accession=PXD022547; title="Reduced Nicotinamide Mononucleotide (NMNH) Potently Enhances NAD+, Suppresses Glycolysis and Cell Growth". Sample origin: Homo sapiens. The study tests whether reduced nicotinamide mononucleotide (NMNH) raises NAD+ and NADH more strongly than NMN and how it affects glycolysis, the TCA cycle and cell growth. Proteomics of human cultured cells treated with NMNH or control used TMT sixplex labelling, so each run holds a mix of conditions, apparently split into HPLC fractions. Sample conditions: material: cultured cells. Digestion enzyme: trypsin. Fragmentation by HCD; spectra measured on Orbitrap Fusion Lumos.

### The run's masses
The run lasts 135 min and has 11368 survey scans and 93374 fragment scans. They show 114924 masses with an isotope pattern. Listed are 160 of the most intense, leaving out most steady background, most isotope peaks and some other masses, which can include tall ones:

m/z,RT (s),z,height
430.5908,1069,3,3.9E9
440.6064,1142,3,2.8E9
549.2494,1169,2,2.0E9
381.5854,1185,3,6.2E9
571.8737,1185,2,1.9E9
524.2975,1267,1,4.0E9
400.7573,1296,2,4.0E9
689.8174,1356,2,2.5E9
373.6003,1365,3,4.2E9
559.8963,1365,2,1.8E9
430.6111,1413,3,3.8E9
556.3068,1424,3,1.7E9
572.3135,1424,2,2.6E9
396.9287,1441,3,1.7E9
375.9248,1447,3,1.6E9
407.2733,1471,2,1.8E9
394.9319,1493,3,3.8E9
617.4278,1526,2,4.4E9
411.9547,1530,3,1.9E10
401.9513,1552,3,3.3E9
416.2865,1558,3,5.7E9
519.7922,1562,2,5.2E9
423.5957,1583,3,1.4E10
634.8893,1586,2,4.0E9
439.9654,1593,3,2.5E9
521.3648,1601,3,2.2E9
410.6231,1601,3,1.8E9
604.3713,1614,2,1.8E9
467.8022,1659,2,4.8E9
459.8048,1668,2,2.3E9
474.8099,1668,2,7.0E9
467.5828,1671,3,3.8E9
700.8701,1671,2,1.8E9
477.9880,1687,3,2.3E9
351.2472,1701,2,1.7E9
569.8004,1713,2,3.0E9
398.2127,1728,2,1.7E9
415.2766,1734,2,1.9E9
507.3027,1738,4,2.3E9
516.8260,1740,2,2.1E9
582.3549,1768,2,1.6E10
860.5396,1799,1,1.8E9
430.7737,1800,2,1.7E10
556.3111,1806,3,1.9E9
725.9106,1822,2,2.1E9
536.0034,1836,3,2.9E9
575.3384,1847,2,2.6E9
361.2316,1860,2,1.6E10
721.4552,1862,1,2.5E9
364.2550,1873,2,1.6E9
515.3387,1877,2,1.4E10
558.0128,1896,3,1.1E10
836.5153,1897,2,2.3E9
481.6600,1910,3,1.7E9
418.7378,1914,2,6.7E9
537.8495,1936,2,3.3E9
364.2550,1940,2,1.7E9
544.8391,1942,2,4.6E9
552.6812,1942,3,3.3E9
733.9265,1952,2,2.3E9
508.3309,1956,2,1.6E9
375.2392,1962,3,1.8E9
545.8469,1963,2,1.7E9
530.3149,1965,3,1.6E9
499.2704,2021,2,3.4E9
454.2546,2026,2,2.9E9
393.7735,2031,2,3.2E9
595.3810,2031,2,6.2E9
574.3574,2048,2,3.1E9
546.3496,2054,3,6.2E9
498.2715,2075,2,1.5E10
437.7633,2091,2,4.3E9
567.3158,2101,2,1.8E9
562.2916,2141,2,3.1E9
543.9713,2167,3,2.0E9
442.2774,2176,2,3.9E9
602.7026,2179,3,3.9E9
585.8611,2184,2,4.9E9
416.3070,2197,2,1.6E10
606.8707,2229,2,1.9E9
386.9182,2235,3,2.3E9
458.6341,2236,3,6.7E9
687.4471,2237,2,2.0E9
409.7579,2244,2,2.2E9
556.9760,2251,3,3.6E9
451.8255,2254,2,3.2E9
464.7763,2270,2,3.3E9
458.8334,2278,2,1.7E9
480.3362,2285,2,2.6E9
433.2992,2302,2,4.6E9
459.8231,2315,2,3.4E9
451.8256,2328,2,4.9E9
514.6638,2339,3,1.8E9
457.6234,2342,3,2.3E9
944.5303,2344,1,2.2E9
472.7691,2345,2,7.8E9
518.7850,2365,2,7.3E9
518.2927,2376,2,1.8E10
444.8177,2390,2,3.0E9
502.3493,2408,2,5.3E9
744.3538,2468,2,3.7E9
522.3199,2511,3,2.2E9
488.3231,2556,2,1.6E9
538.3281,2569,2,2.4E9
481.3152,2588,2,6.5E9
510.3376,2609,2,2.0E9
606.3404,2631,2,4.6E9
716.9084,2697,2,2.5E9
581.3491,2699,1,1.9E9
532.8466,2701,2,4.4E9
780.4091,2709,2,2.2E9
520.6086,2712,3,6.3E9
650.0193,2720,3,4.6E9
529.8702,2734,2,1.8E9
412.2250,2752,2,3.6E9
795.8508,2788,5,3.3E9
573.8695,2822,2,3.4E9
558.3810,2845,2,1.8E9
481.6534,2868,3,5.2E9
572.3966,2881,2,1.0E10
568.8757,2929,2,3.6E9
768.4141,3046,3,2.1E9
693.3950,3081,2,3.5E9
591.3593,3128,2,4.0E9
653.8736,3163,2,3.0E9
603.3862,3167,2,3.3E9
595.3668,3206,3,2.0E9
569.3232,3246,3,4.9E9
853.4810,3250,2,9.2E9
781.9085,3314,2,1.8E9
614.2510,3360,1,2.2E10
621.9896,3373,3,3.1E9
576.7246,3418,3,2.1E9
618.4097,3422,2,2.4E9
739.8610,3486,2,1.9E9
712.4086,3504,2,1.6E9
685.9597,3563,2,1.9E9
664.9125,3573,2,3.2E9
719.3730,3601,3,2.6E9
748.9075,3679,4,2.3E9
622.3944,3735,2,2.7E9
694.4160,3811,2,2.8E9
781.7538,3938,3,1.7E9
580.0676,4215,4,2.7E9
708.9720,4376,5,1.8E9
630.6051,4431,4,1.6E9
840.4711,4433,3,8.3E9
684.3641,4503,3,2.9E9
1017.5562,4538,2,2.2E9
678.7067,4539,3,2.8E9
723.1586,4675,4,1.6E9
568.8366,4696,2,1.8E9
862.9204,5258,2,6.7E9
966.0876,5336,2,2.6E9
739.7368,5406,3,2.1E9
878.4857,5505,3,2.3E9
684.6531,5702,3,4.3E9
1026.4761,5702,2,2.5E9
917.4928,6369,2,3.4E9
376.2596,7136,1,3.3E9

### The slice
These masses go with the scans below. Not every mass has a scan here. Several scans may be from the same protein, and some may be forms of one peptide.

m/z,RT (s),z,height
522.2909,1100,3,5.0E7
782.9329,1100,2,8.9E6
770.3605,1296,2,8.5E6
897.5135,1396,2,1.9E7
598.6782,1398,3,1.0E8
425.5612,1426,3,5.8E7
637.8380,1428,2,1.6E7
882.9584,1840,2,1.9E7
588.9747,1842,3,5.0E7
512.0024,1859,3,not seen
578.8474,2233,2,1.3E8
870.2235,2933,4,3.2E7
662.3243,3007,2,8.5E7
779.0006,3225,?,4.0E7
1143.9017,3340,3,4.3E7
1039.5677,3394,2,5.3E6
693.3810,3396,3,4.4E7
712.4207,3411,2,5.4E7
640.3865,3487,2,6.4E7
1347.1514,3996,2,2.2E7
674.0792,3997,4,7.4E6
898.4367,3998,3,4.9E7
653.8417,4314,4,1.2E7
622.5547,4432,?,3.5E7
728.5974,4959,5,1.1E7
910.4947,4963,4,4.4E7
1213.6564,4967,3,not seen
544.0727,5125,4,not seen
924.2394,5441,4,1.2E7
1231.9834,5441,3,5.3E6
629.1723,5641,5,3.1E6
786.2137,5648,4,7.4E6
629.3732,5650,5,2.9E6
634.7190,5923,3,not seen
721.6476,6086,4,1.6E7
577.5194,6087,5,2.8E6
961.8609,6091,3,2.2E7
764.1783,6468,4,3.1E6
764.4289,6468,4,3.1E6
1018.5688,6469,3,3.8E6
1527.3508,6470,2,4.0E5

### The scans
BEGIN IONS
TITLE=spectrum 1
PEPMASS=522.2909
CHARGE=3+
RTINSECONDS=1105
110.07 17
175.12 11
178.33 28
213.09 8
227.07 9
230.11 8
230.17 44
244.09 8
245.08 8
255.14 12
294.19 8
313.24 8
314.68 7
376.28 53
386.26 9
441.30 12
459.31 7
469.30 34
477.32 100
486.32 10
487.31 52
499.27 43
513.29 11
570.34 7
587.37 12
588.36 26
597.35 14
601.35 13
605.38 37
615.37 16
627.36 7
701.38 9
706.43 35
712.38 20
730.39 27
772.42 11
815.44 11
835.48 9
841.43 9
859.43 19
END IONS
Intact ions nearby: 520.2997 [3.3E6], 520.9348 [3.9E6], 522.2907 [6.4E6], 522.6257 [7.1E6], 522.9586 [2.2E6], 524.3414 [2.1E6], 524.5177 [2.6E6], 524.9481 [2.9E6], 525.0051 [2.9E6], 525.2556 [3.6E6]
What it could be:
1) EK[TMT6plex]QDETQTK[TMT6plex] (confidence 99%)
Protein: Catenin alpha-1 (CTNNA1, P35221)
Explained peaks:
227.07: int. DE-H2O
230.11: int. TQ
230.17: intact tag
244.09: int. QD
245.08: int. DE
294.19: y_3-H2O^2
376.28: y_1
459.31: a_2
469.30: b_2-H2O
477.32: y_2
486.32: int. K[TMT6plex]Q
487.31: b_2
587.37: a_3
588.36: y_3-NH3
597.35: b_3-H2O
601.35: int. K[TMT6plex]QD
605.38: y_3
615.37: b_3
706.43: y_4
712.38: b_4-H2O
730.39: b_4
835.48: y_5
841.43: b_5-H2O
859.43: b_5

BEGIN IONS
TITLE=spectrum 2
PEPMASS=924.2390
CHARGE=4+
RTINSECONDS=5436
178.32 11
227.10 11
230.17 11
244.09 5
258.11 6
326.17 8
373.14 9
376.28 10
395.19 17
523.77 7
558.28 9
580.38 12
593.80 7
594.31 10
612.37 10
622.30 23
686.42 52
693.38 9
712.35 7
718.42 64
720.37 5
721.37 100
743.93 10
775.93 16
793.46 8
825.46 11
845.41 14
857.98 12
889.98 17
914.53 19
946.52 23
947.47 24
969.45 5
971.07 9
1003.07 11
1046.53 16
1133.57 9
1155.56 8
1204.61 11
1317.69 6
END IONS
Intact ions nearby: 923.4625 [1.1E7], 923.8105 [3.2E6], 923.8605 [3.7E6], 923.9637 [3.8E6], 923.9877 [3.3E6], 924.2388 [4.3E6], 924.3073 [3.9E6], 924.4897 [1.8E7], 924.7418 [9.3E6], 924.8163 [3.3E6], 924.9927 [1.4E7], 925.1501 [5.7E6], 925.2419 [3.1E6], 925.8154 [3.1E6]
What it could be:
1) [TMT6plex]-DNYVPEVSALDQEIIEVDPDTK[TMT6plex]EM[Oxidation]LK[TMT6plex] (confidence 99%)
Protein: Small ribosomal subunit protein eS17 (RPS17, P08708)
Explained peaks:
227.10: int. PE
230.17: intact tag
244.09: int. DQ
258.11: int. QE
326.17: int. VPE
373.14: int. DQE
376.28: y_1
580.38: y_6-CH4SO^2
594.31: a_3
612.37: y_6^2
622.30: b_3
686.42: y_8-CH4SO^2
693.38: a_4
718.42: y_8^2
721.37: b_4
743.93: y_9-CH4SO^2
775.93: y_9^2
793.46: y_10-CH4SO^2
825.46: y_10^2
857.98: y_11-CH4SO^2
889.98: y_11^2
914.53: y_12-CH4SO^2
946.52: y_12^2
947.47: b_6
971.07: y_13-CH4SO^2
1003.07: y_13^2
1046.53: b_7
1133.57: b_8
1204.61: b_9
1317.69: b_10

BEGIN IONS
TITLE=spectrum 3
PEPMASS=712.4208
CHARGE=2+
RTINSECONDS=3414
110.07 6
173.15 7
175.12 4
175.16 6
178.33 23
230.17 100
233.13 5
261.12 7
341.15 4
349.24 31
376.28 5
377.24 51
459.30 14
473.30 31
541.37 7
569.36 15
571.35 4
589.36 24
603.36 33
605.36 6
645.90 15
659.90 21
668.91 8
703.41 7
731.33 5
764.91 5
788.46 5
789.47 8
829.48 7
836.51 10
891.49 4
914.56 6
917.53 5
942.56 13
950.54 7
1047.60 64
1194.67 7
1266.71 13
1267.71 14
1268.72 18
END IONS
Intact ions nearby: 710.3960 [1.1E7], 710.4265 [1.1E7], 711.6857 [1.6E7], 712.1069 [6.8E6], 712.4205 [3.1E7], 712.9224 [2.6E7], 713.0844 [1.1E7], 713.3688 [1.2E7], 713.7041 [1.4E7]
What it could be:
1) [TMT6plex]-FPNK[TMT6plex]PYLS (confidence 98%)
Protein: Small ribosomal subunit protein mS37 (CHCHD1, Q96BP2)
Explained peaks:
230.17: intact tag
233.13: int. PY-CO
261.12: int. PY
349.24: a_1
377.24: b_1
473.30: b_4^2
569.36: int. PNK[TMT6plex]
603.36: b_6^2
659.90: b_7^2
703.41: precursor-H2O^2
829.48: int. PNK[TMT6plex]PY
836.51: y_5
942.56: int. PNK[TMT6plex]PYL
1047.60: y_7

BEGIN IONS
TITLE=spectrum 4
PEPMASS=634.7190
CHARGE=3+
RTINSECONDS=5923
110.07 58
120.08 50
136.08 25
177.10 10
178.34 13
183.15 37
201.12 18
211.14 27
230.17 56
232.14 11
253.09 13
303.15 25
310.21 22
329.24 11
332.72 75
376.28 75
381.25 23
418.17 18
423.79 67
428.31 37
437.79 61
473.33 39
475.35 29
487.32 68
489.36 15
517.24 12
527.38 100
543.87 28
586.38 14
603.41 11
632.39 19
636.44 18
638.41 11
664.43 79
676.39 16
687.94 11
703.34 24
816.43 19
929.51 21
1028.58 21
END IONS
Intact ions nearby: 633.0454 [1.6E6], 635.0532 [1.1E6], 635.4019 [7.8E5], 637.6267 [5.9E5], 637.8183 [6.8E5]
What it could be:
1) [TMT6plex]-VVVHPLVLLSVVDHF (confidence 99%)
Protein: 26S proteasome non-ATPase regulatory subunit 7 (PSMD7, P51665)
Explained peaks:
110.07: Imm-H
120.08: Imm-F
183.15: int. PL-CO
201.12: int. LS
211.14: int. PL
230.17: intact tag
253.09: int. DH
303.15: y_2
310.21: int. PLV
329.24: b_1
332.72: b_4^2
381.25: b_5^2
418.17: y_3
428.31: b_2
437.79: b_6^2
487.32: b_7^2
517.24: y_4
527.38: b_3
543.87: b_8^2
636.44: a_4
664.43: b_4
703.34: y_6
816.43: y_7
929.51: y_8
1028.58: y_9

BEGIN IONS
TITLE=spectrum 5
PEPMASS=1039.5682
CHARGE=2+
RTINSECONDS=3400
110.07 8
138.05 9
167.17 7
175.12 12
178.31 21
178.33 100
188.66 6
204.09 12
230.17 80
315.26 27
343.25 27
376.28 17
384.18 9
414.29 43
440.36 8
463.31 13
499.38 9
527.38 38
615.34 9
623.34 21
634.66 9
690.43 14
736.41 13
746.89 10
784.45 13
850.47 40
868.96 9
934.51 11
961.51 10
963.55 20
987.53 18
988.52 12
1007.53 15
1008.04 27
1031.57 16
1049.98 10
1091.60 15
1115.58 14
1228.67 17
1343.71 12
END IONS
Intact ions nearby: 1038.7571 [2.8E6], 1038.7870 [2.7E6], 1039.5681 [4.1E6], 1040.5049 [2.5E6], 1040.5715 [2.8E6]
What it could be:
1) [TMT6plex]-IALYC[Carbamidomethyl]HQLNIC[Carbamidomethyl]SK[TMT6plex] (confidence 99%)
Protein: Catenin alpha-1 (CTNNA1, P35221) (or a close relative)
Explained peaks:
110.07: Imm-H
230.17: intact tag
315.26: a_1
343.25: b_1
376.28: y_1
414.29: b_2
463.31: y_2
499.38: a_3
527.38: b_3
623.34: y_3
690.43: b_4
736.41: y_4
850.47: b_5
963.55: y_6
987.53: b_6
1091.60: y_7
1115.58: b_7
1228.67: b_8

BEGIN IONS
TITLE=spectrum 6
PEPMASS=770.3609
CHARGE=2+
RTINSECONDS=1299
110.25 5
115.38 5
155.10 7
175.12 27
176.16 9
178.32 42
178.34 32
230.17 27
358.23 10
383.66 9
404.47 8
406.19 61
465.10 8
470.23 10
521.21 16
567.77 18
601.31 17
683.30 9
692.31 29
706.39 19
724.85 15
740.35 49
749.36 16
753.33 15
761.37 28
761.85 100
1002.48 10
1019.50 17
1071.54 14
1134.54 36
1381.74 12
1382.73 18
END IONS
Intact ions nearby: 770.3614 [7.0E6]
What it could be:
1) [TMT6plex]-QNEFRDDAC[Carbamidomethyl]R (confidence 98%)
Protein: Small ribosomal subunit protein mS37 (CHCHD1, Q96BP2)
Explained peaks:
175.12: y_1
230.17: intact tag
358.23: b_1
406.19: y_3
521.21: y_4
567.77: b_7^2
601.31: b_3
683.30: b_9^2
761.37: precursor-H2O^2
761.85: precursor-NH3^2
1002.48: b_6-NH3
1019.50: b_6
1134.54: b_7

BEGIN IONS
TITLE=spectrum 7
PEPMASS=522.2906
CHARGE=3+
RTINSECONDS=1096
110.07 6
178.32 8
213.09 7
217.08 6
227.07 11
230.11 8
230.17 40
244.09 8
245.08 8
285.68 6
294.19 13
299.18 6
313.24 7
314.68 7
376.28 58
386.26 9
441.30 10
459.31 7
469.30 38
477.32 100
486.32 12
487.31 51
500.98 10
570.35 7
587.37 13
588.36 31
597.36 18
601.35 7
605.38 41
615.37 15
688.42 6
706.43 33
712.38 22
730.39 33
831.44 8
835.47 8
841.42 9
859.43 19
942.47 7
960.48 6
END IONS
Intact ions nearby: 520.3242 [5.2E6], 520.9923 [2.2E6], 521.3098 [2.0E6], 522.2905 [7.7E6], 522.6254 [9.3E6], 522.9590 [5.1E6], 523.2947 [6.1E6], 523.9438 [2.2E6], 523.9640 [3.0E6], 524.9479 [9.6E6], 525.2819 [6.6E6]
Same precursor as scan 1 and at about the same time. The peaks in common include that scan's b_3, b_4, b_5, y_1, y_2, y_3, y_4 and y_5.
What it could be:
1) EK[TMT6plex]QDETQTK[TMT6plex] (confidence 99%)
Protein: Catenin alpha-1 (CTNNA1, P35221)
Explained peaks:
217.08: int. DE-CO
227.07: int. DE-H2O
230.11: int. TQ
230.17: intact tag
244.09: int. QD
245.08: int. DE
294.19: y_3-H2O^2
299.18: b_3-H2O^2
376.28: y_1
459.31: a_2
469.30: b_2-H2O
477.32: y_2
486.32: int. K[TMT6plex]Q
487.31: b_2
587.37: a_3
588.36: y_3-NH3
597.36: b_3-H2O
601.35: int. K[TMT6plex]QD
605.38: y_3
615.37: b_3
688.42: y_4-H2O
706.43: y_4
712.38: b_4-H2O
730.39: b_4
831.44: a_5
835.47: y_5
841.42: b_5-H2O
859.43: b_5
942.47: b_6-H2O
960.48: b_6

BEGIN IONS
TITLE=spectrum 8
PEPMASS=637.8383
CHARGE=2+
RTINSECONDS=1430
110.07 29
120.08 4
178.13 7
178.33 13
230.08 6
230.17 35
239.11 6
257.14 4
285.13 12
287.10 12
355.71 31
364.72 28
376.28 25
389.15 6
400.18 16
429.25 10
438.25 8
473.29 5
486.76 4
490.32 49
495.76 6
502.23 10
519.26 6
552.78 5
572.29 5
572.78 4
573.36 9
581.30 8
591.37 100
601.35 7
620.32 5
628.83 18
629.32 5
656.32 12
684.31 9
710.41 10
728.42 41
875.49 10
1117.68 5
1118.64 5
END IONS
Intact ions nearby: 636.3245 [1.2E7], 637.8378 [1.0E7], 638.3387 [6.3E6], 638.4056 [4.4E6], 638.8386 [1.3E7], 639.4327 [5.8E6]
What it could be:
1) LGNDFHTNK[TMT6plex] (confidence 99%)
Protein: Small ribosomal subunit protein eS17 (RPS17, P08708)
Explained peaks:
110.07: Imm-H
120.08: Imm-F
230.08: int. ND
230.17: intact tag
239.11: int. HT
257.14: int. FH-CO
285.13: int. FH
287.10: int. GND
355.71: y_4-H2O^2
364.72: y_4^2
376.28: y_1
400.18: b_4
429.25: y_5-H2O^2
438.25: y_5^2
473.29: y_2-NH3
486.76: y_6-H2O^2
490.32: y_2
495.76: y_6^2
552.78: y_7^2
572.29: y_8-H2O^2
572.78: y_8-NH3^2
573.36: y_3-H2O
581.30: y_8^2
591.37: y_3
628.83: precursor-H2O^2
629.32: precursor-NH3^2
656.32: a_6
684.31: b_6
710.41: y_4-H2O
728.42: y_4
875.49: y_5

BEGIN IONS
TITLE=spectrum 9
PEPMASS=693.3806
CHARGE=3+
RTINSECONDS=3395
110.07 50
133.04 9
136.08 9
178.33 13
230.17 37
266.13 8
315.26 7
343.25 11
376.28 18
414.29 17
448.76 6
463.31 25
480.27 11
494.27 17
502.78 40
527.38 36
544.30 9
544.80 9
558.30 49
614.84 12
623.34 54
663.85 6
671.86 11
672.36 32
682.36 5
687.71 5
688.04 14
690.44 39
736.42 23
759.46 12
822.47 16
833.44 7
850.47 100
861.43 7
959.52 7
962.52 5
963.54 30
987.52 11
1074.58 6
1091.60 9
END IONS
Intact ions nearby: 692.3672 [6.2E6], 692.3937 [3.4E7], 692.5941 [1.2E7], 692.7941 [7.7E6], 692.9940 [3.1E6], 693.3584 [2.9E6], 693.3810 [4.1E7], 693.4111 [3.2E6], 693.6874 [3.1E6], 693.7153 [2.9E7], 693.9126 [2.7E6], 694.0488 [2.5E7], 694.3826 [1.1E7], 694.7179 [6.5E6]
Same neutral mass as scan 5, at another charge and at about the same time. The peaks in common include that scan's b_5, b_6, y_1, y_2, y_3, y_4, y_6 and y_7.
What it could be:
1) [TMT6plex]-IALYC[Carbamidomethyl]HQLNIC[Carbamidomethyl]SK[TMT6plex] (confidence 99%)
Protein: Catenin alpha-1 (CTNNA1, P35221) (or a close relative)
Explained peaks:
110.07: Imm-H
133.04: Imm-C(cam)
136.08: Imm-Y
230.17: intact tag
266.13: int. HQ
315.26: a_1
343.25: b_1
376.28: y_1
414.29: b_2
463.31: y_2
494.27: b_6^2
527.38: b_3
558.30: b_7^2
614.84: b_8^2
623.34: y_3
671.86: b_9^2
687.71: precursor-NH3^3
690.44: b_4
736.42: y_4
822.47: a_5
833.44: y_5-NH3
850.47: b_5
963.54: y_6
987.52: b_6
1074.58: y_7-NH3
1091.60: y_7

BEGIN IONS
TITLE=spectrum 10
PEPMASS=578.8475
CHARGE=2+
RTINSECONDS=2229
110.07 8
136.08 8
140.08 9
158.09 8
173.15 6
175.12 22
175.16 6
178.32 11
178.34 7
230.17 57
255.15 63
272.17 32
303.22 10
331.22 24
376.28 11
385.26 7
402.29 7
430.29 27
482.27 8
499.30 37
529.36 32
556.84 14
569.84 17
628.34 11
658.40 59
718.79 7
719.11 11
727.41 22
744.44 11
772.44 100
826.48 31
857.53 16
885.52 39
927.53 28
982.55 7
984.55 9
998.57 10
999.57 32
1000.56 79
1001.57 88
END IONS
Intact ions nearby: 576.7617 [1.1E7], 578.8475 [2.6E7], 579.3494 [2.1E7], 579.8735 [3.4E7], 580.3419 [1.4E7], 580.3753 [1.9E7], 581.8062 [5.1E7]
What it could be:
1) [TMT6plex]-TVVENLPR (confidence 99%)
Protein: E3 ubiquitin-protein ligase RNF181 (RNF181, Q9P0P0)
Explained peaks:
158.09: y_1-NH3
175.12: y_1
230.17: intact tag
255.15: y_2-NH3
272.17: y_2
303.22: a_1
331.22: b_1
385.26: y_3
402.29: a_2
430.29: b_2
482.27: y_4-NH3
499.30: y_4
529.36: b_3
569.84: precursor-H2O^2
628.34: y_5
658.40: b_4
727.41: y_6
744.44: a_5
772.44: b_5
826.48: y_7
857.53: a_6
885.52: b_6

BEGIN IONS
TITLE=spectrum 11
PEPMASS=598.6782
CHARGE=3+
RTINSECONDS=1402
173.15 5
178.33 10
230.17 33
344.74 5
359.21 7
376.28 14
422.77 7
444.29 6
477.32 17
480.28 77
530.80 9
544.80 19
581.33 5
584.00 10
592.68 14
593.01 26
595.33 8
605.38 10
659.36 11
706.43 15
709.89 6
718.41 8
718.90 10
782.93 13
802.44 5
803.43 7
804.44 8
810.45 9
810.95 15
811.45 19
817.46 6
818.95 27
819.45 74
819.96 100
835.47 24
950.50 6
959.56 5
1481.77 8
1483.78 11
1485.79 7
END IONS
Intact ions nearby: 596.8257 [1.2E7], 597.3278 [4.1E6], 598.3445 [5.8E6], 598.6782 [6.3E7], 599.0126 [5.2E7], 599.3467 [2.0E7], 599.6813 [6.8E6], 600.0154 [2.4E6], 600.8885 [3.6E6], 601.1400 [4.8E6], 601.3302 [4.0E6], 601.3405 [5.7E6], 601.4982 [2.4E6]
Against scan 1, the neutral mass is about 229.16 Da heavier. Recurring here: that scan's y_1, y_2, y_3, y_4 and y_5. Moved by the same mass: that scan's b_4 to 959.56.
What it could be:
1) [TMT6plex]-EK[TMT6plex]QDETQTK[TMT6plex] (confidence 99%)
Protein: Catenin alpha-1 (CTNNA1, P35221)
Explained peaks:
230.17: intact tag
359.21: b_1
376.28: y_1
422.77: b_3^2
477.32: y_2
480.28: b_4^2
544.80: b_5^2
592.68: precursor-H2O^3
593.01: precursor-NH3^3
595.33: b_6^2
605.38: y_3
659.36: b_7^2
706.43: y_4
709.89: b_8^2
718.41: y_8^2
817.46: y_5-H2O
835.47: y_5
950.50: y_6
959.56: b_4

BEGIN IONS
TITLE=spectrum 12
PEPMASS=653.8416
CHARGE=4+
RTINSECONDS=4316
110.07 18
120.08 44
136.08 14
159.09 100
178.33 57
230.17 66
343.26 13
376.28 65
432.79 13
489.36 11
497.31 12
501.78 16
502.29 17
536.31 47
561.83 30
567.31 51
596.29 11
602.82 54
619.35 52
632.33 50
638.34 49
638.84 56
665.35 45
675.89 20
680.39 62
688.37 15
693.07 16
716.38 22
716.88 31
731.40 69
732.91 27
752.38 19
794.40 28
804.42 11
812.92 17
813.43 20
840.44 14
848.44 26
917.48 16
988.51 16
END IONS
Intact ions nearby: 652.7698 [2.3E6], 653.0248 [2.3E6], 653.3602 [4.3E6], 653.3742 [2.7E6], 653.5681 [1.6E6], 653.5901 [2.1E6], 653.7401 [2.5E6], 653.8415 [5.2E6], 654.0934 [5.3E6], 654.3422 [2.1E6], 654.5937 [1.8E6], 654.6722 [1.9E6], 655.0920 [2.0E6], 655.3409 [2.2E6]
What it could be:
1) [TMT6plex]-IC[Carbamidomethyl]EVWAC[Carbamidomethyl]NLDEEMK[TMT6plex]K[TMT6plex] (confidence 99%)
Protein: CCR4-NOT transcription complex subunit 7 (CNOT7, Q9UIV1)
Explained peaks:
159.09: Imm-W
230.17: intact tag
343.26: b_1
376.28: y_1
432.79: y_3^2
497.31: y_4^2
561.83: y_5^2
619.35: y_6^2
632.33: b_3
675.89: y_7^2
731.40: b_4
732.91: y_8^2
812.92: y_9^2
813.43: y_9^2+i
848.44: y_10^2
917.48: b_5
988.51: b_6

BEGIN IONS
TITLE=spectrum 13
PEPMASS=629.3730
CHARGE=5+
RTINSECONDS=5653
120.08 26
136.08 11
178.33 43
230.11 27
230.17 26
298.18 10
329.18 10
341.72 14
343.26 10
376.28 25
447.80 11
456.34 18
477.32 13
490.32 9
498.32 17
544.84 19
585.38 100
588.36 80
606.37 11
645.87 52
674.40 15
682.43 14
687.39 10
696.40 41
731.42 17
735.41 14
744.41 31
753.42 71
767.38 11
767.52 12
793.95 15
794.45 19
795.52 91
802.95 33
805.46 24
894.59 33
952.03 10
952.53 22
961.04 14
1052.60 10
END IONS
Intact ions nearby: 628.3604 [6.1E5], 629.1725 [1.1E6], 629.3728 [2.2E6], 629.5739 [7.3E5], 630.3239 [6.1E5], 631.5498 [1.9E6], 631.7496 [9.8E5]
What it could be:
1) [TMT6plex]-LLEPLVTQVTTLVNTN[Deamidated]SK[TMT6plex]GPSNK[TMT6plex] isolated at M+1 (confidence 85%)
Protein: Catenin alpha-1 (CTNNA1, P35221)
Explained peaks:
230.11: int. TQ
230.17: intact tag
329.18: int. VTQ
343.26: b_1
376.28: y_1
456.34: b_2
490.32: y_2
544.84: y_6^2
585.38: b_3
588.36: y_7^2
645.87: y_8^2
674.40: y_4
682.43: b_4
687.39: y_9-H2O^2
696.40: y_9^2
731.42: y_5
744.41: y_10-H2O^2
753.42: y_10^2
767.52: a_5
793.95: y_11-H2O^2
794.45: y_11-NH3^2
795.52: b_5
802.95: y_11^2
894.59: b_6
952.03: y_14-NH3^2
952.53: y_14-NH3^2+i

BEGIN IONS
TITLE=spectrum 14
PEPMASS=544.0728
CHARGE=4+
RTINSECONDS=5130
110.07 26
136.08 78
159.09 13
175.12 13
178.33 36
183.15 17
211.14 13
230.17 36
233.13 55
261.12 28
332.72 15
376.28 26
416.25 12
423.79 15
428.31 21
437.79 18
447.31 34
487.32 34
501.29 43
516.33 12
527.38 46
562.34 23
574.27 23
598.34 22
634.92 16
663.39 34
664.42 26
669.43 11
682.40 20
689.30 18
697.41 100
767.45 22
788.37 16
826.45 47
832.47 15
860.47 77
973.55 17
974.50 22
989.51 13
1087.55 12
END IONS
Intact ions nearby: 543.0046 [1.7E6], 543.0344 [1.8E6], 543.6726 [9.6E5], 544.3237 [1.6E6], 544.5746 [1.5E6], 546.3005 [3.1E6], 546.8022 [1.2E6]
Against scan 4, the neutral mass is about 271.13 Da heavier. The peaks in common include scan 4's b_2, b_3, b_4^2, b_6^2 and b_7^2. Moved by the same mass: that scan's y_2 to 574.27 (y_4 here), y_3 to 689.30 (y_5 here), y_4 to 788.37 (y_6 here), y_7 to 1087.55 (y_9 here).
What it could be:
1) [TMT6plex]-VVVHPLVLLSVVDHFN[Deamidated]R (confidence 90%)
Protein: 26S proteasome non-ATPase regulatory subunit 7 (PSMD7, P51665)
Explained peaks:
110.07: Imm-H
175.12: y_1
230.17: intact tag
332.72: b_4^2
428.31: b_2
437.79: b_6^2
487.32: b_7^2
527.38: b_3
574.27: y_4
634.92: b_10-H2O^2
689.30: y_5
788.37: y_6
1087.55: y_9

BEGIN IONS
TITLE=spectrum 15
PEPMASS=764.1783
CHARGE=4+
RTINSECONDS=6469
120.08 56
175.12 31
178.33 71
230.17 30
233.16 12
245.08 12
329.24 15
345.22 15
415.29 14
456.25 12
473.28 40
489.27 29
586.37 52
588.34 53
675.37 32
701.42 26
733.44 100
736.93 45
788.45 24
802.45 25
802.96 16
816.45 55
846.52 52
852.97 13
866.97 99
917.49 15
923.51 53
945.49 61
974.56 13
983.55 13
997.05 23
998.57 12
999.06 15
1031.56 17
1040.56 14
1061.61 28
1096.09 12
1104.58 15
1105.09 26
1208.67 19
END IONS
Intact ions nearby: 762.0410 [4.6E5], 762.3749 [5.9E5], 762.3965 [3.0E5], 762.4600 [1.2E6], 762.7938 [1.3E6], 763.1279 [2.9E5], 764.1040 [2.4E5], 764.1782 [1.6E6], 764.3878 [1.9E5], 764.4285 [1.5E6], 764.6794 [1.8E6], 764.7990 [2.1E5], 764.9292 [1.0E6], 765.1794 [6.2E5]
What it could be:
1) [TMT6plex]-VC[Carbamidomethyl]VIDEIGK[TMT6plex]MELFSQLFIQAVR (confidence 99%)
Protein: Cancer-related nucleoside-triphosphatase (NTPCR, Q9BSD7)
Explained peaks:
120.08: Imm-F
175.12: y_1
230.17: intact tag
245.08: int. DE
329.24: b_1
345.22: y_3
415.29: int. GK[TMT6plex]
456.25: y_4-NH3
473.28: y_4
489.27: b_2
586.37: y_5
588.34: b_3
675.37: int. GK[TMT6plex]ME
701.42: b_4
733.44: y_6
736.93: b_9^2
788.45: a_5
802.45: b_10^2
816.45: b_5
846.52: y_7
866.97: b_11^2
917.49: a_6
923.51: b_12^2
945.49: b_6
997.05: b_13^2
998.57: y_15^2
1031.56: b_14-H2O^2
1040.56: b_14^2
1061.61: y_9
1208.67: y_10

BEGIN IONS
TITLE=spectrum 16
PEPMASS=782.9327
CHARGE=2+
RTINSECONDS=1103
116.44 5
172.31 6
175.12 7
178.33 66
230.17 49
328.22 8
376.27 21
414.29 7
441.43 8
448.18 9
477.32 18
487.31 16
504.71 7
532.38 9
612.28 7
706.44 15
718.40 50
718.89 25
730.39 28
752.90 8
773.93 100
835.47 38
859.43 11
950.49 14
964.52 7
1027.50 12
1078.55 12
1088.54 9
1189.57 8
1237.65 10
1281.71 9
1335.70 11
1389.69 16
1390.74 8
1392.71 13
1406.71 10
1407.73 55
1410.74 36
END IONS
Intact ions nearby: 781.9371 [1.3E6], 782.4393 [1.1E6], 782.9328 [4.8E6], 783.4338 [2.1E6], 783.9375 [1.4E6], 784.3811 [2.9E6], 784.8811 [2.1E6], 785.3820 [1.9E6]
The same neutral mass as scan 1, at another charge and at about the same time. The peaks in common include that scan's b_2, b_4, b_5, y_1, y_2, y_4 and y_5.
What it could be:
1) EK[TMT6plex]QDETQTK[TMT6plex] (confidence 99%)
Protein: Catenin alpha-1 (CTNNA1, P35221)
Explained peaks:
230.17: intact tag
376.27: y_1
477.32: y_2
487.31: b_2
706.44: y_4
718.40: y_8^2
730.39: b_4
773.93: precursor-H2O^2
835.47: y_5
859.43: b_5
950.49: y_6
1078.55: y_7
1088.54: b_7
1189.57: b_8

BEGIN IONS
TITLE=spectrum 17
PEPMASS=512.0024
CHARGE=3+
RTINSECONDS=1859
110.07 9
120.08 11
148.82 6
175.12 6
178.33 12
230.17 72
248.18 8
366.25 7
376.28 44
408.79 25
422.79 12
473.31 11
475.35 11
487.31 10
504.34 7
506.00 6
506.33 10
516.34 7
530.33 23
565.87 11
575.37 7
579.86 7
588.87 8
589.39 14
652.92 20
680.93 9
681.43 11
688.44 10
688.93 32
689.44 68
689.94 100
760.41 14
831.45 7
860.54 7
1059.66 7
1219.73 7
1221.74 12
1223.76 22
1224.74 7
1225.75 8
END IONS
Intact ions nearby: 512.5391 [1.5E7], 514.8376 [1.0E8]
What it could be: unidentified

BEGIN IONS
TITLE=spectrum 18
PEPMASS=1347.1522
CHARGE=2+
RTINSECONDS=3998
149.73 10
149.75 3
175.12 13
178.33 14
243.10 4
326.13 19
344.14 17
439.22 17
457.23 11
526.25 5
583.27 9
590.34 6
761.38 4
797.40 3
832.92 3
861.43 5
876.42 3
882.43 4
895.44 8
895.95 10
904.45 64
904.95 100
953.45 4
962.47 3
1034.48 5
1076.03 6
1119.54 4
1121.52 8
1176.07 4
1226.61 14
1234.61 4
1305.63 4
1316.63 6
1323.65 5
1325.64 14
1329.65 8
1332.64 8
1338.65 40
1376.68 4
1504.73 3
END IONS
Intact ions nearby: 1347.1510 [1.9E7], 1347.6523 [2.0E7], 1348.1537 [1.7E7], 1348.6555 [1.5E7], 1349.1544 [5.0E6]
What it could be:
1) [Acetyl]-AETLSGLGDSGAAGAAALSSASSETGTRR (confidence 90%)
Protein: Scaffold attachment factor B1 (SAFB, Q15424)
Explained peaks:
175.12: y_1
243.10: b_2
326.13: b_3-H2O
344.14: b_3
439.22: b_4-H2O
457.23: b_4
526.25: b_5-H2O
583.27: b_6-H2O
590.34: y_5
761.38: y_16^2
876.42: y_8-NH3
895.44: y_20-H2O^2
895.95: y_20-H2O^2+i
904.45: y_20^2
904.95: y_20^2+i
953.45: y_21-NH3^2
1034.48: y_10-NH3
1121.52: y_11-NH3
1234.61: y_12-NH3
1305.63: y_13-NH3
1338.65: precursor-NH3^2
1376.68: y_14-NH3
1504.73: y_16-NH3

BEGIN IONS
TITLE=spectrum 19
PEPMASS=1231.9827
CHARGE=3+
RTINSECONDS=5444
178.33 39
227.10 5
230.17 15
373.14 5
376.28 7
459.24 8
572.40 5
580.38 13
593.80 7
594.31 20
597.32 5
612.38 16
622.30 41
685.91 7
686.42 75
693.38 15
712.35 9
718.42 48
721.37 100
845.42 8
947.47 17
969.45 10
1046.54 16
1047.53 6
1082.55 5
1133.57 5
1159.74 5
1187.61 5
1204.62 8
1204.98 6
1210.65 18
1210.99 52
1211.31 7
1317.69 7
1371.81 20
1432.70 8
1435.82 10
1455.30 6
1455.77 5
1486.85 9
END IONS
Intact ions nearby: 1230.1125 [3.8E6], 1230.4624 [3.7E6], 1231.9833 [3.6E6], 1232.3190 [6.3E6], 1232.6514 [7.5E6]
Same neutral mass as scan 2, in a different charge state and at about the same time. Recurring here: that scan's b_4, b_6, b_7, b_8, b_10, y_1, y_6^2 and y_8^2.
What it could be:
1) [TMT6plex]-DNYVPEVSALDQEIIEVDPDTK[TMT6plex]EM[Oxidation]LK[TMT6plex] (confidence 90%)
Protein: Small ribosomal subunit protein eS17 (RPS17, P08708)
Explained peaks:
227.10: int. PE
230.17: intact tag
373.14: int. DQE
376.28: y_1
459.24: b_2
572.40: y_3-CH4SO
580.38: y_6-CH4SO^2
594.31: a_3
612.38: y_6^2
622.30: b_3
686.42: y_8-CH4SO^2
693.38: a_4
718.42: y_8^2
721.37: b_4
947.47: b_6
1046.54: b_7
1133.57: b_8
1159.74: y_6-CH4SO
1210.65: precursor-CH4SO^3
1210.99: precursor-CH4SO^3+i
1317.69: b_10
1432.70: b_11
1435.82: y_8
1486.85: y_9-CH4SO

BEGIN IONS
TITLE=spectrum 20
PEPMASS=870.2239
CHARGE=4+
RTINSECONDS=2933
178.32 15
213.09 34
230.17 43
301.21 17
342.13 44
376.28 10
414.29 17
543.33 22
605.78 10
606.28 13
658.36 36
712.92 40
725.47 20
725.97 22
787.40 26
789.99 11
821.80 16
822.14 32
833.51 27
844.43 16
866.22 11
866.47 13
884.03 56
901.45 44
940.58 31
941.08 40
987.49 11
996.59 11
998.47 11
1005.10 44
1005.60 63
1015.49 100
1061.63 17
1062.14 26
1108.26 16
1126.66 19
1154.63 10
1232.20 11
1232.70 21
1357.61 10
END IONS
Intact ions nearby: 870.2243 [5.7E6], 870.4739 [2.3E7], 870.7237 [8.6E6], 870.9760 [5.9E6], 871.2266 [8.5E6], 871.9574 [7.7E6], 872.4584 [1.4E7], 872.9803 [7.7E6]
What it could be:
1) [TMT6plex]-AIEDEGGNPDEIEITSEGNK[TMT6plex]K[TMT6plex]TSK[TMT6plex] (confidence 99%)
Protein: Scaffold attachment factor B1 (SAFB, Q15424)
Explained peaks:
213.09: int. PD
230.17: intact tag
301.21: b_1
342.13: int. PDE
376.28: y_1
414.29: b_2
543.33: b_3
658.36: b_4
725.47: y_7^2
725.97: y_7^2+i
787.40: b_5
789.99: y_8^2
821.80: y_16^3
822.14: y_16^3+i
833.51: y_9^2
844.43: b_6
884.03: y_10^2
901.45: b_7
940.58: y_11^2
941.08: y_11^2+i
987.49: a_8
996.59: y_12-NH3^2
998.47: b_8-NH3
1005.10: y_12^2
1005.60: y_12^2+i
1015.49: b_8
1061.63: y_13^2
1062.14: y_13^2+i
1232.20: y_16^2
1232.70: y_16^2+i

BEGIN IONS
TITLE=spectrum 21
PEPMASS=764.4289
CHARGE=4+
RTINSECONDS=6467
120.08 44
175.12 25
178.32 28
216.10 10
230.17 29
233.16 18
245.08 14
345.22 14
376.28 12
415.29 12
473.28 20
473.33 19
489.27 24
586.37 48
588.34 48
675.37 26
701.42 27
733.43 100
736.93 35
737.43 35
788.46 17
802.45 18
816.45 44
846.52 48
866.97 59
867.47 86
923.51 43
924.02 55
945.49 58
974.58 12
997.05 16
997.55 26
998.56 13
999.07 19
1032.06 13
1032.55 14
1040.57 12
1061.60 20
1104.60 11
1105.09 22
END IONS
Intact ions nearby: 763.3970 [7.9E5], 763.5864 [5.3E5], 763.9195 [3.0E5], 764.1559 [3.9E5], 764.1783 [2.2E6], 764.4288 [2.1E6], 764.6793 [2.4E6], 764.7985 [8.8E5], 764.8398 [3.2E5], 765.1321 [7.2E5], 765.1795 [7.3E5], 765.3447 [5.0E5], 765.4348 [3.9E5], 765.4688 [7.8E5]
What it could be:
1) [TMT6plex]-VC[Carbamidomethyl]VIDEIGK[TMT6plex]MELFSQLFIQAVR isolated at M+1 (confidence 99%)
Protein: Cancer-related nucleoside-triphosphatase (NTPCR, Q9BSD7)
Explained peaks:
120.08: Imm-F
175.12: y_1
216.10: int. SQ
230.17: intact tag
245.08: int. DE
345.22: y_3
415.29: int. GK[TMT6plex]
473.28: y_4
489.27: b_2
586.37: y_5
588.34: b_3
675.37: int. GK[TMT6plex]ME
701.42: b_4
733.43: y_6
736.93: b_9^2
737.43: b_9^2+i
788.46: a_5
802.45: b_10^2
816.45: b_5
846.52: y_7
866.97: b_11^2
867.47: b_11^2+i
923.51: b_12^2
924.02: b_12^2+i
945.49: b_6
974.58: y_8
997.05: b_13^2
997.55: b_13^2+i
998.56: y_15^2
999.07: y_15^2+i
1040.57: b_14^2
1061.60: y_9
1104.60: b_15^2
1105.09: b_15^2+i

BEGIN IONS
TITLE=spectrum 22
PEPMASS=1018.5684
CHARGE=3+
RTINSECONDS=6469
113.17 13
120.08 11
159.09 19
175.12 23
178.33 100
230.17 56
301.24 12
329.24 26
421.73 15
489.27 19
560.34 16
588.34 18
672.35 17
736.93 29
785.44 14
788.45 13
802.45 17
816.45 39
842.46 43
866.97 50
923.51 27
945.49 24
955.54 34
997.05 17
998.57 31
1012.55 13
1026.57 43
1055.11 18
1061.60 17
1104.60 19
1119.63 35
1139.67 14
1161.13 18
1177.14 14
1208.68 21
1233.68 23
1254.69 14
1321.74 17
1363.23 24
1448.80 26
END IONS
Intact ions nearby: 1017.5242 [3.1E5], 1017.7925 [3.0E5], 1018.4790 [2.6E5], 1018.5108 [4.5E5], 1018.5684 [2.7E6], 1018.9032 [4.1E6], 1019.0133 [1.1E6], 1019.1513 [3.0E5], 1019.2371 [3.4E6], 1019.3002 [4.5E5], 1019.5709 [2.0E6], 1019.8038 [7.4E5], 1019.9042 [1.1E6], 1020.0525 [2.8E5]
The same neutral mass as scan 15, at another charge and at about the same time. Recurring here: that scan's b_10^2, b_11^2, b_12^2, b_13^2, y_1, y_9, y_10 and y_15^2.
What it could be:
1) [TMT6plex]-VC[Carbamidomethyl]VIDEIGK[TMT6plex]MELFSQLFIQAVR (confidence 99%)
Protein: Cancer-related nucleoside-triphosphatase (NTPCR, Q9BSD7)
Explained peaks:
120.08: Imm-F
175.12: y_1
230.17: intact tag
301.24: a_1
329.24: b_1
489.27: b_2
560.34: a_3
588.34: b_3
736.93: b_9^2
802.45: b_10^2
816.45: b_5
866.97: b_11^2
923.51: b_12^2
945.49: b_6
997.05: b_13^2
998.57: y_15^2
1055.11: y_16^2
1061.60: y_9
1104.60: b_15^2
1119.63: y_17^2
1161.13: b_16^2
1177.14: y_18^2
1208.68: y_10
1233.68: y_19^2
1363.23: y_21^2

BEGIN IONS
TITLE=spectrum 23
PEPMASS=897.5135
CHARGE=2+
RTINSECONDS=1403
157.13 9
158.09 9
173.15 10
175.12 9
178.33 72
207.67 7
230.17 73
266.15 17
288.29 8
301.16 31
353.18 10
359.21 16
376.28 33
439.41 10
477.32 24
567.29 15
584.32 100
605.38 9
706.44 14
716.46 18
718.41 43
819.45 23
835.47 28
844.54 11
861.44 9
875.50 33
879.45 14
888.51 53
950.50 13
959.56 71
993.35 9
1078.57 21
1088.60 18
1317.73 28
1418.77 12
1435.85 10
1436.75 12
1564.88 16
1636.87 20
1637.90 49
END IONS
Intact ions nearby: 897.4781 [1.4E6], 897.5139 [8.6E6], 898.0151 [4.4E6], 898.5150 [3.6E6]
Same neutral mass as scan 11, at another charge and at about the same time. The peaks in common include that scan's b_4, y_1, y_2, y_3, y_4, y_5, y_6 and y_8^2.
What it could be:
1) [TMT6plex]-EK[TMT6plex]QDETQTK[TMT6plex] (confidence 99%)
Protein: Catenin alpha-1 (CTNNA1, P35221)
Explained peaks:
230.17: intact tag
359.21: b_1
376.28: y_1
477.32: y_2
605.38: y_3
706.44: y_4
716.46: b_2
718.41: y_8^2
835.47: y_5
844.54: b_3
888.51: precursor-H2O^2
950.50: y_6
959.56: b_4
1078.57: y_7
1088.60: b_5
1317.73: b_7
1418.77: b_8

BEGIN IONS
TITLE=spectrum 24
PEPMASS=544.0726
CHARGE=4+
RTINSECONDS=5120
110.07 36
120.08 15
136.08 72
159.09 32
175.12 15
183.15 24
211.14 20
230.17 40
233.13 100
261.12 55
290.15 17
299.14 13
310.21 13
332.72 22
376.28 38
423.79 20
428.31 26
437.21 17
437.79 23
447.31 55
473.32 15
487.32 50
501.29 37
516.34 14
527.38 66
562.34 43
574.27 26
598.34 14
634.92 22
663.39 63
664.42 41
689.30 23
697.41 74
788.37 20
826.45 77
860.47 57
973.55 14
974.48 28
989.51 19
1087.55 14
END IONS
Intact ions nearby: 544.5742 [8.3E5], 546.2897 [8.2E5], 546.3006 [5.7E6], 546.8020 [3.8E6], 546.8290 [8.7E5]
The same precursor as scan 14 and at about the same time. Shared peaks include that scan's b_4^2, b_6^2, b_7^2, y_1, y_4, y_5, y_6 and y_9.
What it could be:
1) [TMT6plex]-VVVHPLVLLSVVDHFN[Deamidated]R (confidence 98%)
Protein: 26S proteasome non-ATPase regulatory subunit 7 (PSMD7, P51665)
Explained peaks:
110.07: Imm-H
120.08: Imm-F
175.12: y_1
230.17: intact tag
290.15: y_2
310.21: int. PLV
332.72: b_4^2
428.31: b_2
437.21: y_3
437.79: b_6^2
487.32: b_7^2
527.38: b_3
574.27: y_4
634.92: b_10-H2O^2
689.30: y_5
788.37: y_6
974.48: y_8
1087.55: y_9

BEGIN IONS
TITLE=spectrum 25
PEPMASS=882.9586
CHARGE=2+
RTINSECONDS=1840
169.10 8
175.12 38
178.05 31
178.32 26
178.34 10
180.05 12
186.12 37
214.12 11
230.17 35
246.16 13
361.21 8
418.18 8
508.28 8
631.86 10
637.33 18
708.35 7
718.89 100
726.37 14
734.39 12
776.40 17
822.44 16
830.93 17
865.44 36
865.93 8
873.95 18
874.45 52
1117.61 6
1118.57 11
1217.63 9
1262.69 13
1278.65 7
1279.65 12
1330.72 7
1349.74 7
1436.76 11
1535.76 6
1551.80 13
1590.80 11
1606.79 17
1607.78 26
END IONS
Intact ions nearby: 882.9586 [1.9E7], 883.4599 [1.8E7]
What it could be:
1) NVDSSGNK[TMT6plex]SVLMER (confidence 99%)
Protein: Scaffold attachment factor B1 (SAFB, Q15424)
Explained peaks:
175.12: y_1
186.12: a_2
214.12: b_2
230.17: intact tag
418.18: y_3-NH3
631.86: y_9^2
718.89: y_11^2
734.39: y_6
776.40: y_12^2
873.95: precursor-H2O^2
874.45: precursor-NH3^2
1118.57: b_9
1217.63: b_10
1330.72: b_11
1349.74: y_10
1436.76: y_11
1551.80: y_12
1590.80: b_13

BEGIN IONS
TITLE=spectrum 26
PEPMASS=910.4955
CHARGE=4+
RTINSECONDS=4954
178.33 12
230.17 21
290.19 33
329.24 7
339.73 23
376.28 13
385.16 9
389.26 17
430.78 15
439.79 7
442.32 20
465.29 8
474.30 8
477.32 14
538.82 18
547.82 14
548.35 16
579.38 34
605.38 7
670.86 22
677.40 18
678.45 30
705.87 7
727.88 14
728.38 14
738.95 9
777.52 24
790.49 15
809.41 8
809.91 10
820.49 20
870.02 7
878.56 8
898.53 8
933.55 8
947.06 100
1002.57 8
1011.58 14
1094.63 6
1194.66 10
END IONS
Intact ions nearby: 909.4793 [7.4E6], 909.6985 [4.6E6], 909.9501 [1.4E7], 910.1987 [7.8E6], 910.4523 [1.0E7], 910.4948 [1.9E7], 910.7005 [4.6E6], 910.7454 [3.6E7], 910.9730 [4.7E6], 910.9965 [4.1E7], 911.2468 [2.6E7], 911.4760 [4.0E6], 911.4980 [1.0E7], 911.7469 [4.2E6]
What it could be:
1) [TMT6plex]-VIHVVTSEMDNYEPGVYTEK[TMT6plex]VLEATK[TMT6plex] (confidence 99%)
Protein: Catenin alpha-1 (CTNNA1, P35221)
Explained peaks:
230.17: intact tag
290.19: b_3^2
329.24: b_1
339.73: b_4^2
376.28: y_1
389.26: b_5^2
430.78: b_6-H2O^2
439.79: b_6^2
442.32: b_2
474.30: b_7-H2O^2
477.32: y_2
538.82: b_8-H2O^2
547.82: b_8^2
579.38: b_3
670.86: b_10^2
677.40: y_4
678.45: b_4
727.88: b_11^2
728.38: b_11^2+i
738.95: y_9^2
777.52: b_5
790.49: y_5
809.41: b_12^2
809.91: b_12^2+i
820.49: y_10^2
870.02: y_11^2
878.56: b_6
898.53: y_12^2
947.06: y_13^2
1002.57: y_14-H2O^2
1011.58: y_14^2
1094.63: b_8

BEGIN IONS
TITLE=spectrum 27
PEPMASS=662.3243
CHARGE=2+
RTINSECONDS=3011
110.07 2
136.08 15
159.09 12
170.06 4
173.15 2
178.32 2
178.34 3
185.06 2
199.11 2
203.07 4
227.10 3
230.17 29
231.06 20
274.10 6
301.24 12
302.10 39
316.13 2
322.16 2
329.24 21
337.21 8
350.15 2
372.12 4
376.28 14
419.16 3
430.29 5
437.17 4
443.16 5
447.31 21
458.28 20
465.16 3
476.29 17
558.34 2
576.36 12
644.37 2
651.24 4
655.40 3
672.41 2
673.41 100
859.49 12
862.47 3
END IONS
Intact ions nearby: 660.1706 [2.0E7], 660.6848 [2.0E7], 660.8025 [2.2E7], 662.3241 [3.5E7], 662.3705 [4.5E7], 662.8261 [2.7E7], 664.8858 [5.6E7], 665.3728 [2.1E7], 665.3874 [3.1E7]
What it could be:
1) DDAYWPEAK[TMT6plex] (confidence 99%)
Protein: Scaffold attachment factor B1 (SAFB, Q15424)
Explained peaks:
136.08: Imm-Y
159.09: Imm-W
199.11: int. PE-CO
203.07: a_2
227.10: int. PE
230.17: intact tag
231.06: b_2
274.10: a_3
302.10: b_3
322.16: int. YW-CO
337.21: y_4^2
350.15: int. YW
376.28: y_1
430.29: y_2-NH3
437.17: a_4
447.31: y_2
465.16: b_4
558.34: y_3-H2O
576.36: y_3
651.24: b_5
655.40: y_4-H2O
673.41: y_4
859.49: y_5

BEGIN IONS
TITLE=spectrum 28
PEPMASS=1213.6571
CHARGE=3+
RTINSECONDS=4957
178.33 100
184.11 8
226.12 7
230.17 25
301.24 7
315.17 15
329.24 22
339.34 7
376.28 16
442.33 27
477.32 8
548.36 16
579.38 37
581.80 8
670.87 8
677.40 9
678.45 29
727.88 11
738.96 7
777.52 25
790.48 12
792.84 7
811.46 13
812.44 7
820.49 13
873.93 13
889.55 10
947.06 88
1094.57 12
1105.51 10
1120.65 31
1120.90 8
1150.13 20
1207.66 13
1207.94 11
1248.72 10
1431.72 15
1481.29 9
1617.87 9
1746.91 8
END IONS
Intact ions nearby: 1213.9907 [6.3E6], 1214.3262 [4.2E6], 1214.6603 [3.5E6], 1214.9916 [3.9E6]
Same neutral mass as scan 26, at another charge and at about the same time. The peaks in common include that scan's b_11^2, y_1, y_2, y_4, y_5, y_9^2, y_10^2 and y_13^2.
What it could be:
1) [TMT6plex]-VIHVVTSEMDNYEPGVYTEK[TMT6plex]VLEATK[TMT6plex] (confidence 99%)
Protein: Catenin alpha-1 (CTNNA1, P35221)
Explained peaks:
230.17: intact tag
301.24: a_1
329.24: b_1
376.28: y_1
442.33: b_2
477.32: y_2
548.36: y_3
579.38: b_3
670.87: b_10^2
677.40: y_4
678.45: b_4
727.88: b_11^2
738.96: y_9^2
777.52: b_5
790.48: y_5
820.49: y_10^2
873.93: b_13^2
889.55: y_6
947.06: y_13^2
1150.13: y_16^2
1207.66: y_17^2
1431.72: y_21^2

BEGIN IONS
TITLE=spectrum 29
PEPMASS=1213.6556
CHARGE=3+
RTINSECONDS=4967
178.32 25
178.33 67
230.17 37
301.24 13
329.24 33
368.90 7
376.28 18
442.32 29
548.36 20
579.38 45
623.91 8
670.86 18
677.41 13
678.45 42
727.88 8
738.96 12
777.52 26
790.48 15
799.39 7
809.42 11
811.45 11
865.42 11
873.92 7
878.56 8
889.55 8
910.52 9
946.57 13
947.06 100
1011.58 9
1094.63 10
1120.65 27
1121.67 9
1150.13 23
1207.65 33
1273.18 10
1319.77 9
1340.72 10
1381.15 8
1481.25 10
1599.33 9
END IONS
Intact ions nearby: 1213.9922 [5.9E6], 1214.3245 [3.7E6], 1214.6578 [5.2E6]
The same precursor as scan 28 and at about the same time. Recurring here: that scan's y_3, y_4, y_5, y_6, y_9^2, y_13^2, y_16^2 and y_17^2.
What it could be:
1) [TMT6plex]-VIHVVTSEMDNYEPGVYTEK[TMT6plex]VLEATK[TMT6plex] (confidence 99%)
Protein: Catenin alpha-1 (CTNNA1, P35221)
Explained peaks:
230.17: intact tag
301.24: a_1
329.24: b_1
376.28: y_1
442.32: b_2
548.36: y_3
579.38: b_3
623.91: y_7^2
670.86: b_10^2
677.41: y_4
678.45: b_4
727.88: b_11^2
738.96: y_9^2
777.52: b_5
790.48: y_5
809.42: b_12^2
865.42: b_13-NH3^2
873.92: b_13^2
878.56: b_6
889.55: y_6
947.06: y_13^2
1011.58: y_14^2
1094.63: b_8
1150.13: y_16^2
1207.65: y_17^2
1273.18: y_18^2
1340.72: b_10
1481.25: y_22^2
1599.33: y_24^2

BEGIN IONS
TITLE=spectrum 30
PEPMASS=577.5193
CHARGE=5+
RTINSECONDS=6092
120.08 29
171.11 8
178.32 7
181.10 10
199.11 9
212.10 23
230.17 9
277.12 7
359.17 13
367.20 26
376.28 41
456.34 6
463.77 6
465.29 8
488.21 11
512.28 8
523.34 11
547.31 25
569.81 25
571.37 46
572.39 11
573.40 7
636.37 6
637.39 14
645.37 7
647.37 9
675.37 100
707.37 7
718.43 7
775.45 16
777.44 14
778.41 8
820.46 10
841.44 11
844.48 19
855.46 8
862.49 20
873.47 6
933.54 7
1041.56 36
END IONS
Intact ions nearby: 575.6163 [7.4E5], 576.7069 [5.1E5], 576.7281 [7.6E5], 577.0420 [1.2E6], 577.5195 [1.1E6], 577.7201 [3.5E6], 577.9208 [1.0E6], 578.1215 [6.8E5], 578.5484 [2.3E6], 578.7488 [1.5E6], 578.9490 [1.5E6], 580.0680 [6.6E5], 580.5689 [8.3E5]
What it could be:
1) [TMT6plex]-LLDFGSLSNLQVTQPTVGM[Oxidation]NFK[TMT6plex] (confidence 99%)
Protein: Small ribosomal subunit protein eS17 (RPS17, P08708)
Explained peaks:
120.08: Imm-F
171.11: int. PT-CO
181.10: int. PT-H2O
199.11: int. PT
230.17: intact tag
376.28: y_1
456.34: b_2
512.28: y_7-H2O^2
523.34: y_2
569.81: y_8^2
571.37: b_3
637.39: y_3
718.43: b_4
775.45: b_5
841.44: y_5
844.48: b_6-H2O
862.49: b_6
1041.56: y_7

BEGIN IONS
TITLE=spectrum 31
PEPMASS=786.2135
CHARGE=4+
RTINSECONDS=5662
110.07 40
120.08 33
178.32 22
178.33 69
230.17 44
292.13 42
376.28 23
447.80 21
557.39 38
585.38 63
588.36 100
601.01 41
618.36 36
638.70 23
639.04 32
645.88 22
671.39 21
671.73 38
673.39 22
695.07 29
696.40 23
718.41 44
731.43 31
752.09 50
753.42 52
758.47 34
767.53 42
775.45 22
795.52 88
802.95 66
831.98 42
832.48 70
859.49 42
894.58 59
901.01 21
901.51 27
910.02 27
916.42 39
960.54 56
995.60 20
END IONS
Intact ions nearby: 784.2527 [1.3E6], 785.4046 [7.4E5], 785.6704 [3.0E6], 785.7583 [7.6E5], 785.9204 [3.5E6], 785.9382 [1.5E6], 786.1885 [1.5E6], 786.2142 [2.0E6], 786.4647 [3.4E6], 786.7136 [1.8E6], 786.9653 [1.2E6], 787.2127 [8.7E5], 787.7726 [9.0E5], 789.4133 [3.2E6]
What it could be:
1) [TMT6plex]-LLEPLVTQVTTLVNTN[Deamidated]SK[TMT6plex]GPSNK[TMT6plex] (confidence 95%)
Protein: Catenin alpha-1 (CTNNA1, P35221)
Explained peaks:
230.17: intact tag
376.28: y_1
557.39: a_3
585.38: b_3
588.36: y_7^2
645.88: y_8^2
696.40: y_9^2
753.42: y_10^2
767.53: a_5
795.52: b_5
802.95: y_11^2
859.49: y_12^2
894.58: b_6
901.01: y_13-H2O^2
901.51: y_13-NH3^2
910.02: y_13^2
960.54: y_14^2

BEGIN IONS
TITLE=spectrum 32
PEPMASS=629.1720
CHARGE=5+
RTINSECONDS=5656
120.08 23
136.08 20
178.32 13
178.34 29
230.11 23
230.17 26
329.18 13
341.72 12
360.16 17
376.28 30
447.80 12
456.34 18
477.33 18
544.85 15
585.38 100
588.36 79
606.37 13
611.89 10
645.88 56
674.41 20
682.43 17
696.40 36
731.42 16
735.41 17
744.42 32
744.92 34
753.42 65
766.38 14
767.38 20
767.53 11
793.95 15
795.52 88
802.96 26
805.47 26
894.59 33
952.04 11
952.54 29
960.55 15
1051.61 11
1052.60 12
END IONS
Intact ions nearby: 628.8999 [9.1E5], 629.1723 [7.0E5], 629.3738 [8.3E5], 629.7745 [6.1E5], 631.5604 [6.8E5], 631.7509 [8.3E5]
The same neutral mass as scan 31, at another charge and at about the same time. Shared peaks include scan 31's b_6, y_1, y_7^2, y_8^2, y_9^2, y_10^2, y_11^2 and y_14^2.
What it could be:
1) [TMT6plex]-LLEPLVTQVTTLVNTN[Deamidated]SK[TMT6plex]GPSNK[TMT6plex] (confidence 95%)
Protein: Catenin alpha-1 (CTNNA1, P35221)
Explained peaks:
230.11: int. TQ
230.17: intact tag
329.18: int. VTQ
376.28: y_1
456.34: b_2
544.85: y_6^2
585.38: b_3
588.36: y_7^2
645.88: y_8^2
674.41: y_4
682.43: b_4
696.40: y_9^2
731.42: y_5
744.42: y_10-H2O^2
744.92: y_10-NH3^2
753.42: y_10^2
767.53: a_5
793.95: y_11-H2O^2
795.52: b_5
802.96: y_11^2
894.59: b_6
952.04: y_14-NH3^2
960.55: y_14^2

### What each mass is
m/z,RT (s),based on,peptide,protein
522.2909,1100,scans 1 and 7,EK[TMT6plex]QDETQTK[TMT6plex],CTNNA1
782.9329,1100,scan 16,EK[TMT6plex]QDETQTK[TMT6plex],CTNNA1
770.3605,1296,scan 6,[TMT6plex]-QNEFRDDAC[Carbamidomethyl]R,CHCHD1
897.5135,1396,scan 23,[TMT6plex]-EK[TMT6plex]QDETQTK[TMT6plex],CTNNA1
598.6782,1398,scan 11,[TMT6plex]-EK[TMT6plex]QDETQTK[TMT6plex],CTNNA1
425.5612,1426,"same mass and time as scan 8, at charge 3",LGNDFHTNK[TMT6plex],RPS17
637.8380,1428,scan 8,LGNDFHTNK[TMT6plex],RPS17
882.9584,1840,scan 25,NVDSSGNK[TMT6plex]SVLMER,SAFB
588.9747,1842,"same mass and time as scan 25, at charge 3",NVDSSGNK[TMT6plex]SVLMER,SAFB
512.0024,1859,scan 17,unlabelled,-
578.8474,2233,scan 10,[TMT6plex]-TVVENLPR,RNF181
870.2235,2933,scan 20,[TMT6plex]-AIEDEGGNPDEIEITSEGNK[TMT6plex]K[TMT6plex]TSK[TMT6plex],SAFB
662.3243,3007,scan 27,DDAYWPEAK[TMT6plex],SAFB
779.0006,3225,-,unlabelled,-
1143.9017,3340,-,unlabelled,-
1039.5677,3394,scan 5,[TMT6plex]-IALYC[Carbamidomethyl]HQLNIC[Carbamidomethyl]SK[TMT6plex],CTNNA1 (or a close relative)
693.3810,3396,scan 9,[TMT6plex]-IALYC[Carbamidomethyl]HQLNIC[Carbamidomethyl]SK[TMT6plex],CTNNA1 (or a close relative)
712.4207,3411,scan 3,[TMT6plex]-FPNK[TMT6plex]PYLS,CHCHD1
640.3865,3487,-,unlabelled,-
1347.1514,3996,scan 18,[Acetyl]-AETLSGLGDSGAAGAAALSSASSETGTRR,SAFB
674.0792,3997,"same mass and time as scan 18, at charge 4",[Acetyl]-AETLSGLGDSGAAGAAALSSASSETGTRR,SAFB
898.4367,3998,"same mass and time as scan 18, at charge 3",[Acetyl]-AETLSGLGDSGAAGAAALSSASSETGTRR,SAFB
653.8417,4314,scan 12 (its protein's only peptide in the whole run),[TMT6plex]-IC[Carbamidomethyl]EVWAC[Carbamidomethyl]NLDEEMK[TMT6plex]K[TMT6plex],CNOT7 (rests on one peptide)
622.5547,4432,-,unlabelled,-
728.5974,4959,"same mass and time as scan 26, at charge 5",[TMT6plex]-VIHVVTSEMDNYEPGVYTEK[TMT6plex]VLEATK[TMT6plex],CTNNA1
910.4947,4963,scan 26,[TMT6plex]-VIHVVTSEMDNYEPGVYTEK[TMT6plex]VLEATK[TMT6plex],CTNNA1
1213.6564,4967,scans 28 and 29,[TMT6plex]-VIHVVTSEMDNYEPGVYTEK[TMT6plex]VLEATK[TMT6plex],CTNNA1
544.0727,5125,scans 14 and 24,[TMT6plex]-VVVHPLVLLSVVDHFN[Deamidated]R,PSMD7
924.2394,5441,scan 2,[TMT6plex]-DNYVPEVSALDQEIIEVDPDTK[TMT6plex]EM[Oxidation]LK[TMT6plex],RPS17
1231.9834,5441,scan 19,[TMT6plex]-DNYVPEVSALDQEIIEVDPDTK[TMT6plex]EM[Oxidation]LK[TMT6plex],RPS17
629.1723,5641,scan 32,[TMT6plex]-LLEPLVTQVTTLVNTN[Deamidated]SK[TMT6plex]GPSNK[TMT6plex],CTNNA1
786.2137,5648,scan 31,[TMT6plex]-LLEPLVTQVTTLVNTN[Deamidated]SK[TMT6plex]GPSNK[TMT6plex],CTNNA1
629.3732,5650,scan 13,[TMT6plex]-LLEPLVTQVTTLVNTN[Deamidated]SK[TMT6plex]GPSNK[TMT6plex] isolated at M+1,CTNNA1
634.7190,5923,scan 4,[TMT6plex]-VVVHPLVLLSVVDHF,PSMD7
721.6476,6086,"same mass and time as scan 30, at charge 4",[TMT6plex]-LLDFGSLSNLQVTQPTVGM[Oxidation]NFK[TMT6plex],RPS17
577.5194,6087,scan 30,[TMT6plex]-LLDFGSLSNLQVTQPTVGM[Oxidation]NFK[TMT6plex],RPS17
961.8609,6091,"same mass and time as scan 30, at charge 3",[TMT6plex]-LLDFGSLSNLQVTQPTVGM[Oxidation]NFK[TMT6plex],RPS17
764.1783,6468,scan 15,[TMT6plex]-VC[Carbamidomethyl]VIDEIGK[TMT6plex]MELFSQLFIQAVR,NTPCR
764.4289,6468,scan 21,[TMT6plex]-VC[Carbamidomethyl]VIDEIGK[TMT6plex]MELFSQLFIQAVR isolated at M+1,NTPCR
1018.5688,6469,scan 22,[TMT6plex]-VC[Carbamidomethyl]VIDEIGK[TMT6plex]MELFSQLFIQAVR,NTPCR
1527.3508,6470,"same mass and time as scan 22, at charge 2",[TMT6plex]-VC[Carbamidomethyl]VIDEIGK[TMT6plex]MELFSQLFIQAVR,NTPCR

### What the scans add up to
- Scans 1, 5, 7, 9, 11, 13, 16, 23, 26, 28, 29, 31 and 32: 4 peptides of Catenin alpha-1 (CTNNA1, P35221). These scans cover residues 28-50, 552-577, 783-795 and 873-881 of its 906 residues. 1 of the peptides could also come from a close relative.
- Scans 2, 8, 19 and 30: 3 peptides of Small ribosomal subunit protein eS17 (RPS17, P08708). These scans cover residues 24-32 and 82-129 of its 135 residues.
- Scans 3 and 6: 2 peptides of Small ribosomal subunit protein mS37 (CHCHD1, Q96BP2). These scans cover residues 58-67 and 111-118 of its 118 residues.
- Scans 4, 14 and 24: 2 peptides of 26S proteasome non-ATPase regulatory subunit 7 (PSMD7, P51665). These scans cover residues 9-25 of its 324 residues.
- Scans 18, 20, 25 and 27: 4 peptides of Scaffold attachment factor B1 (SAFB, Q15424). These scans cover residues 2-30, 47-60, 64-87 and 720-728 of its 915 residues.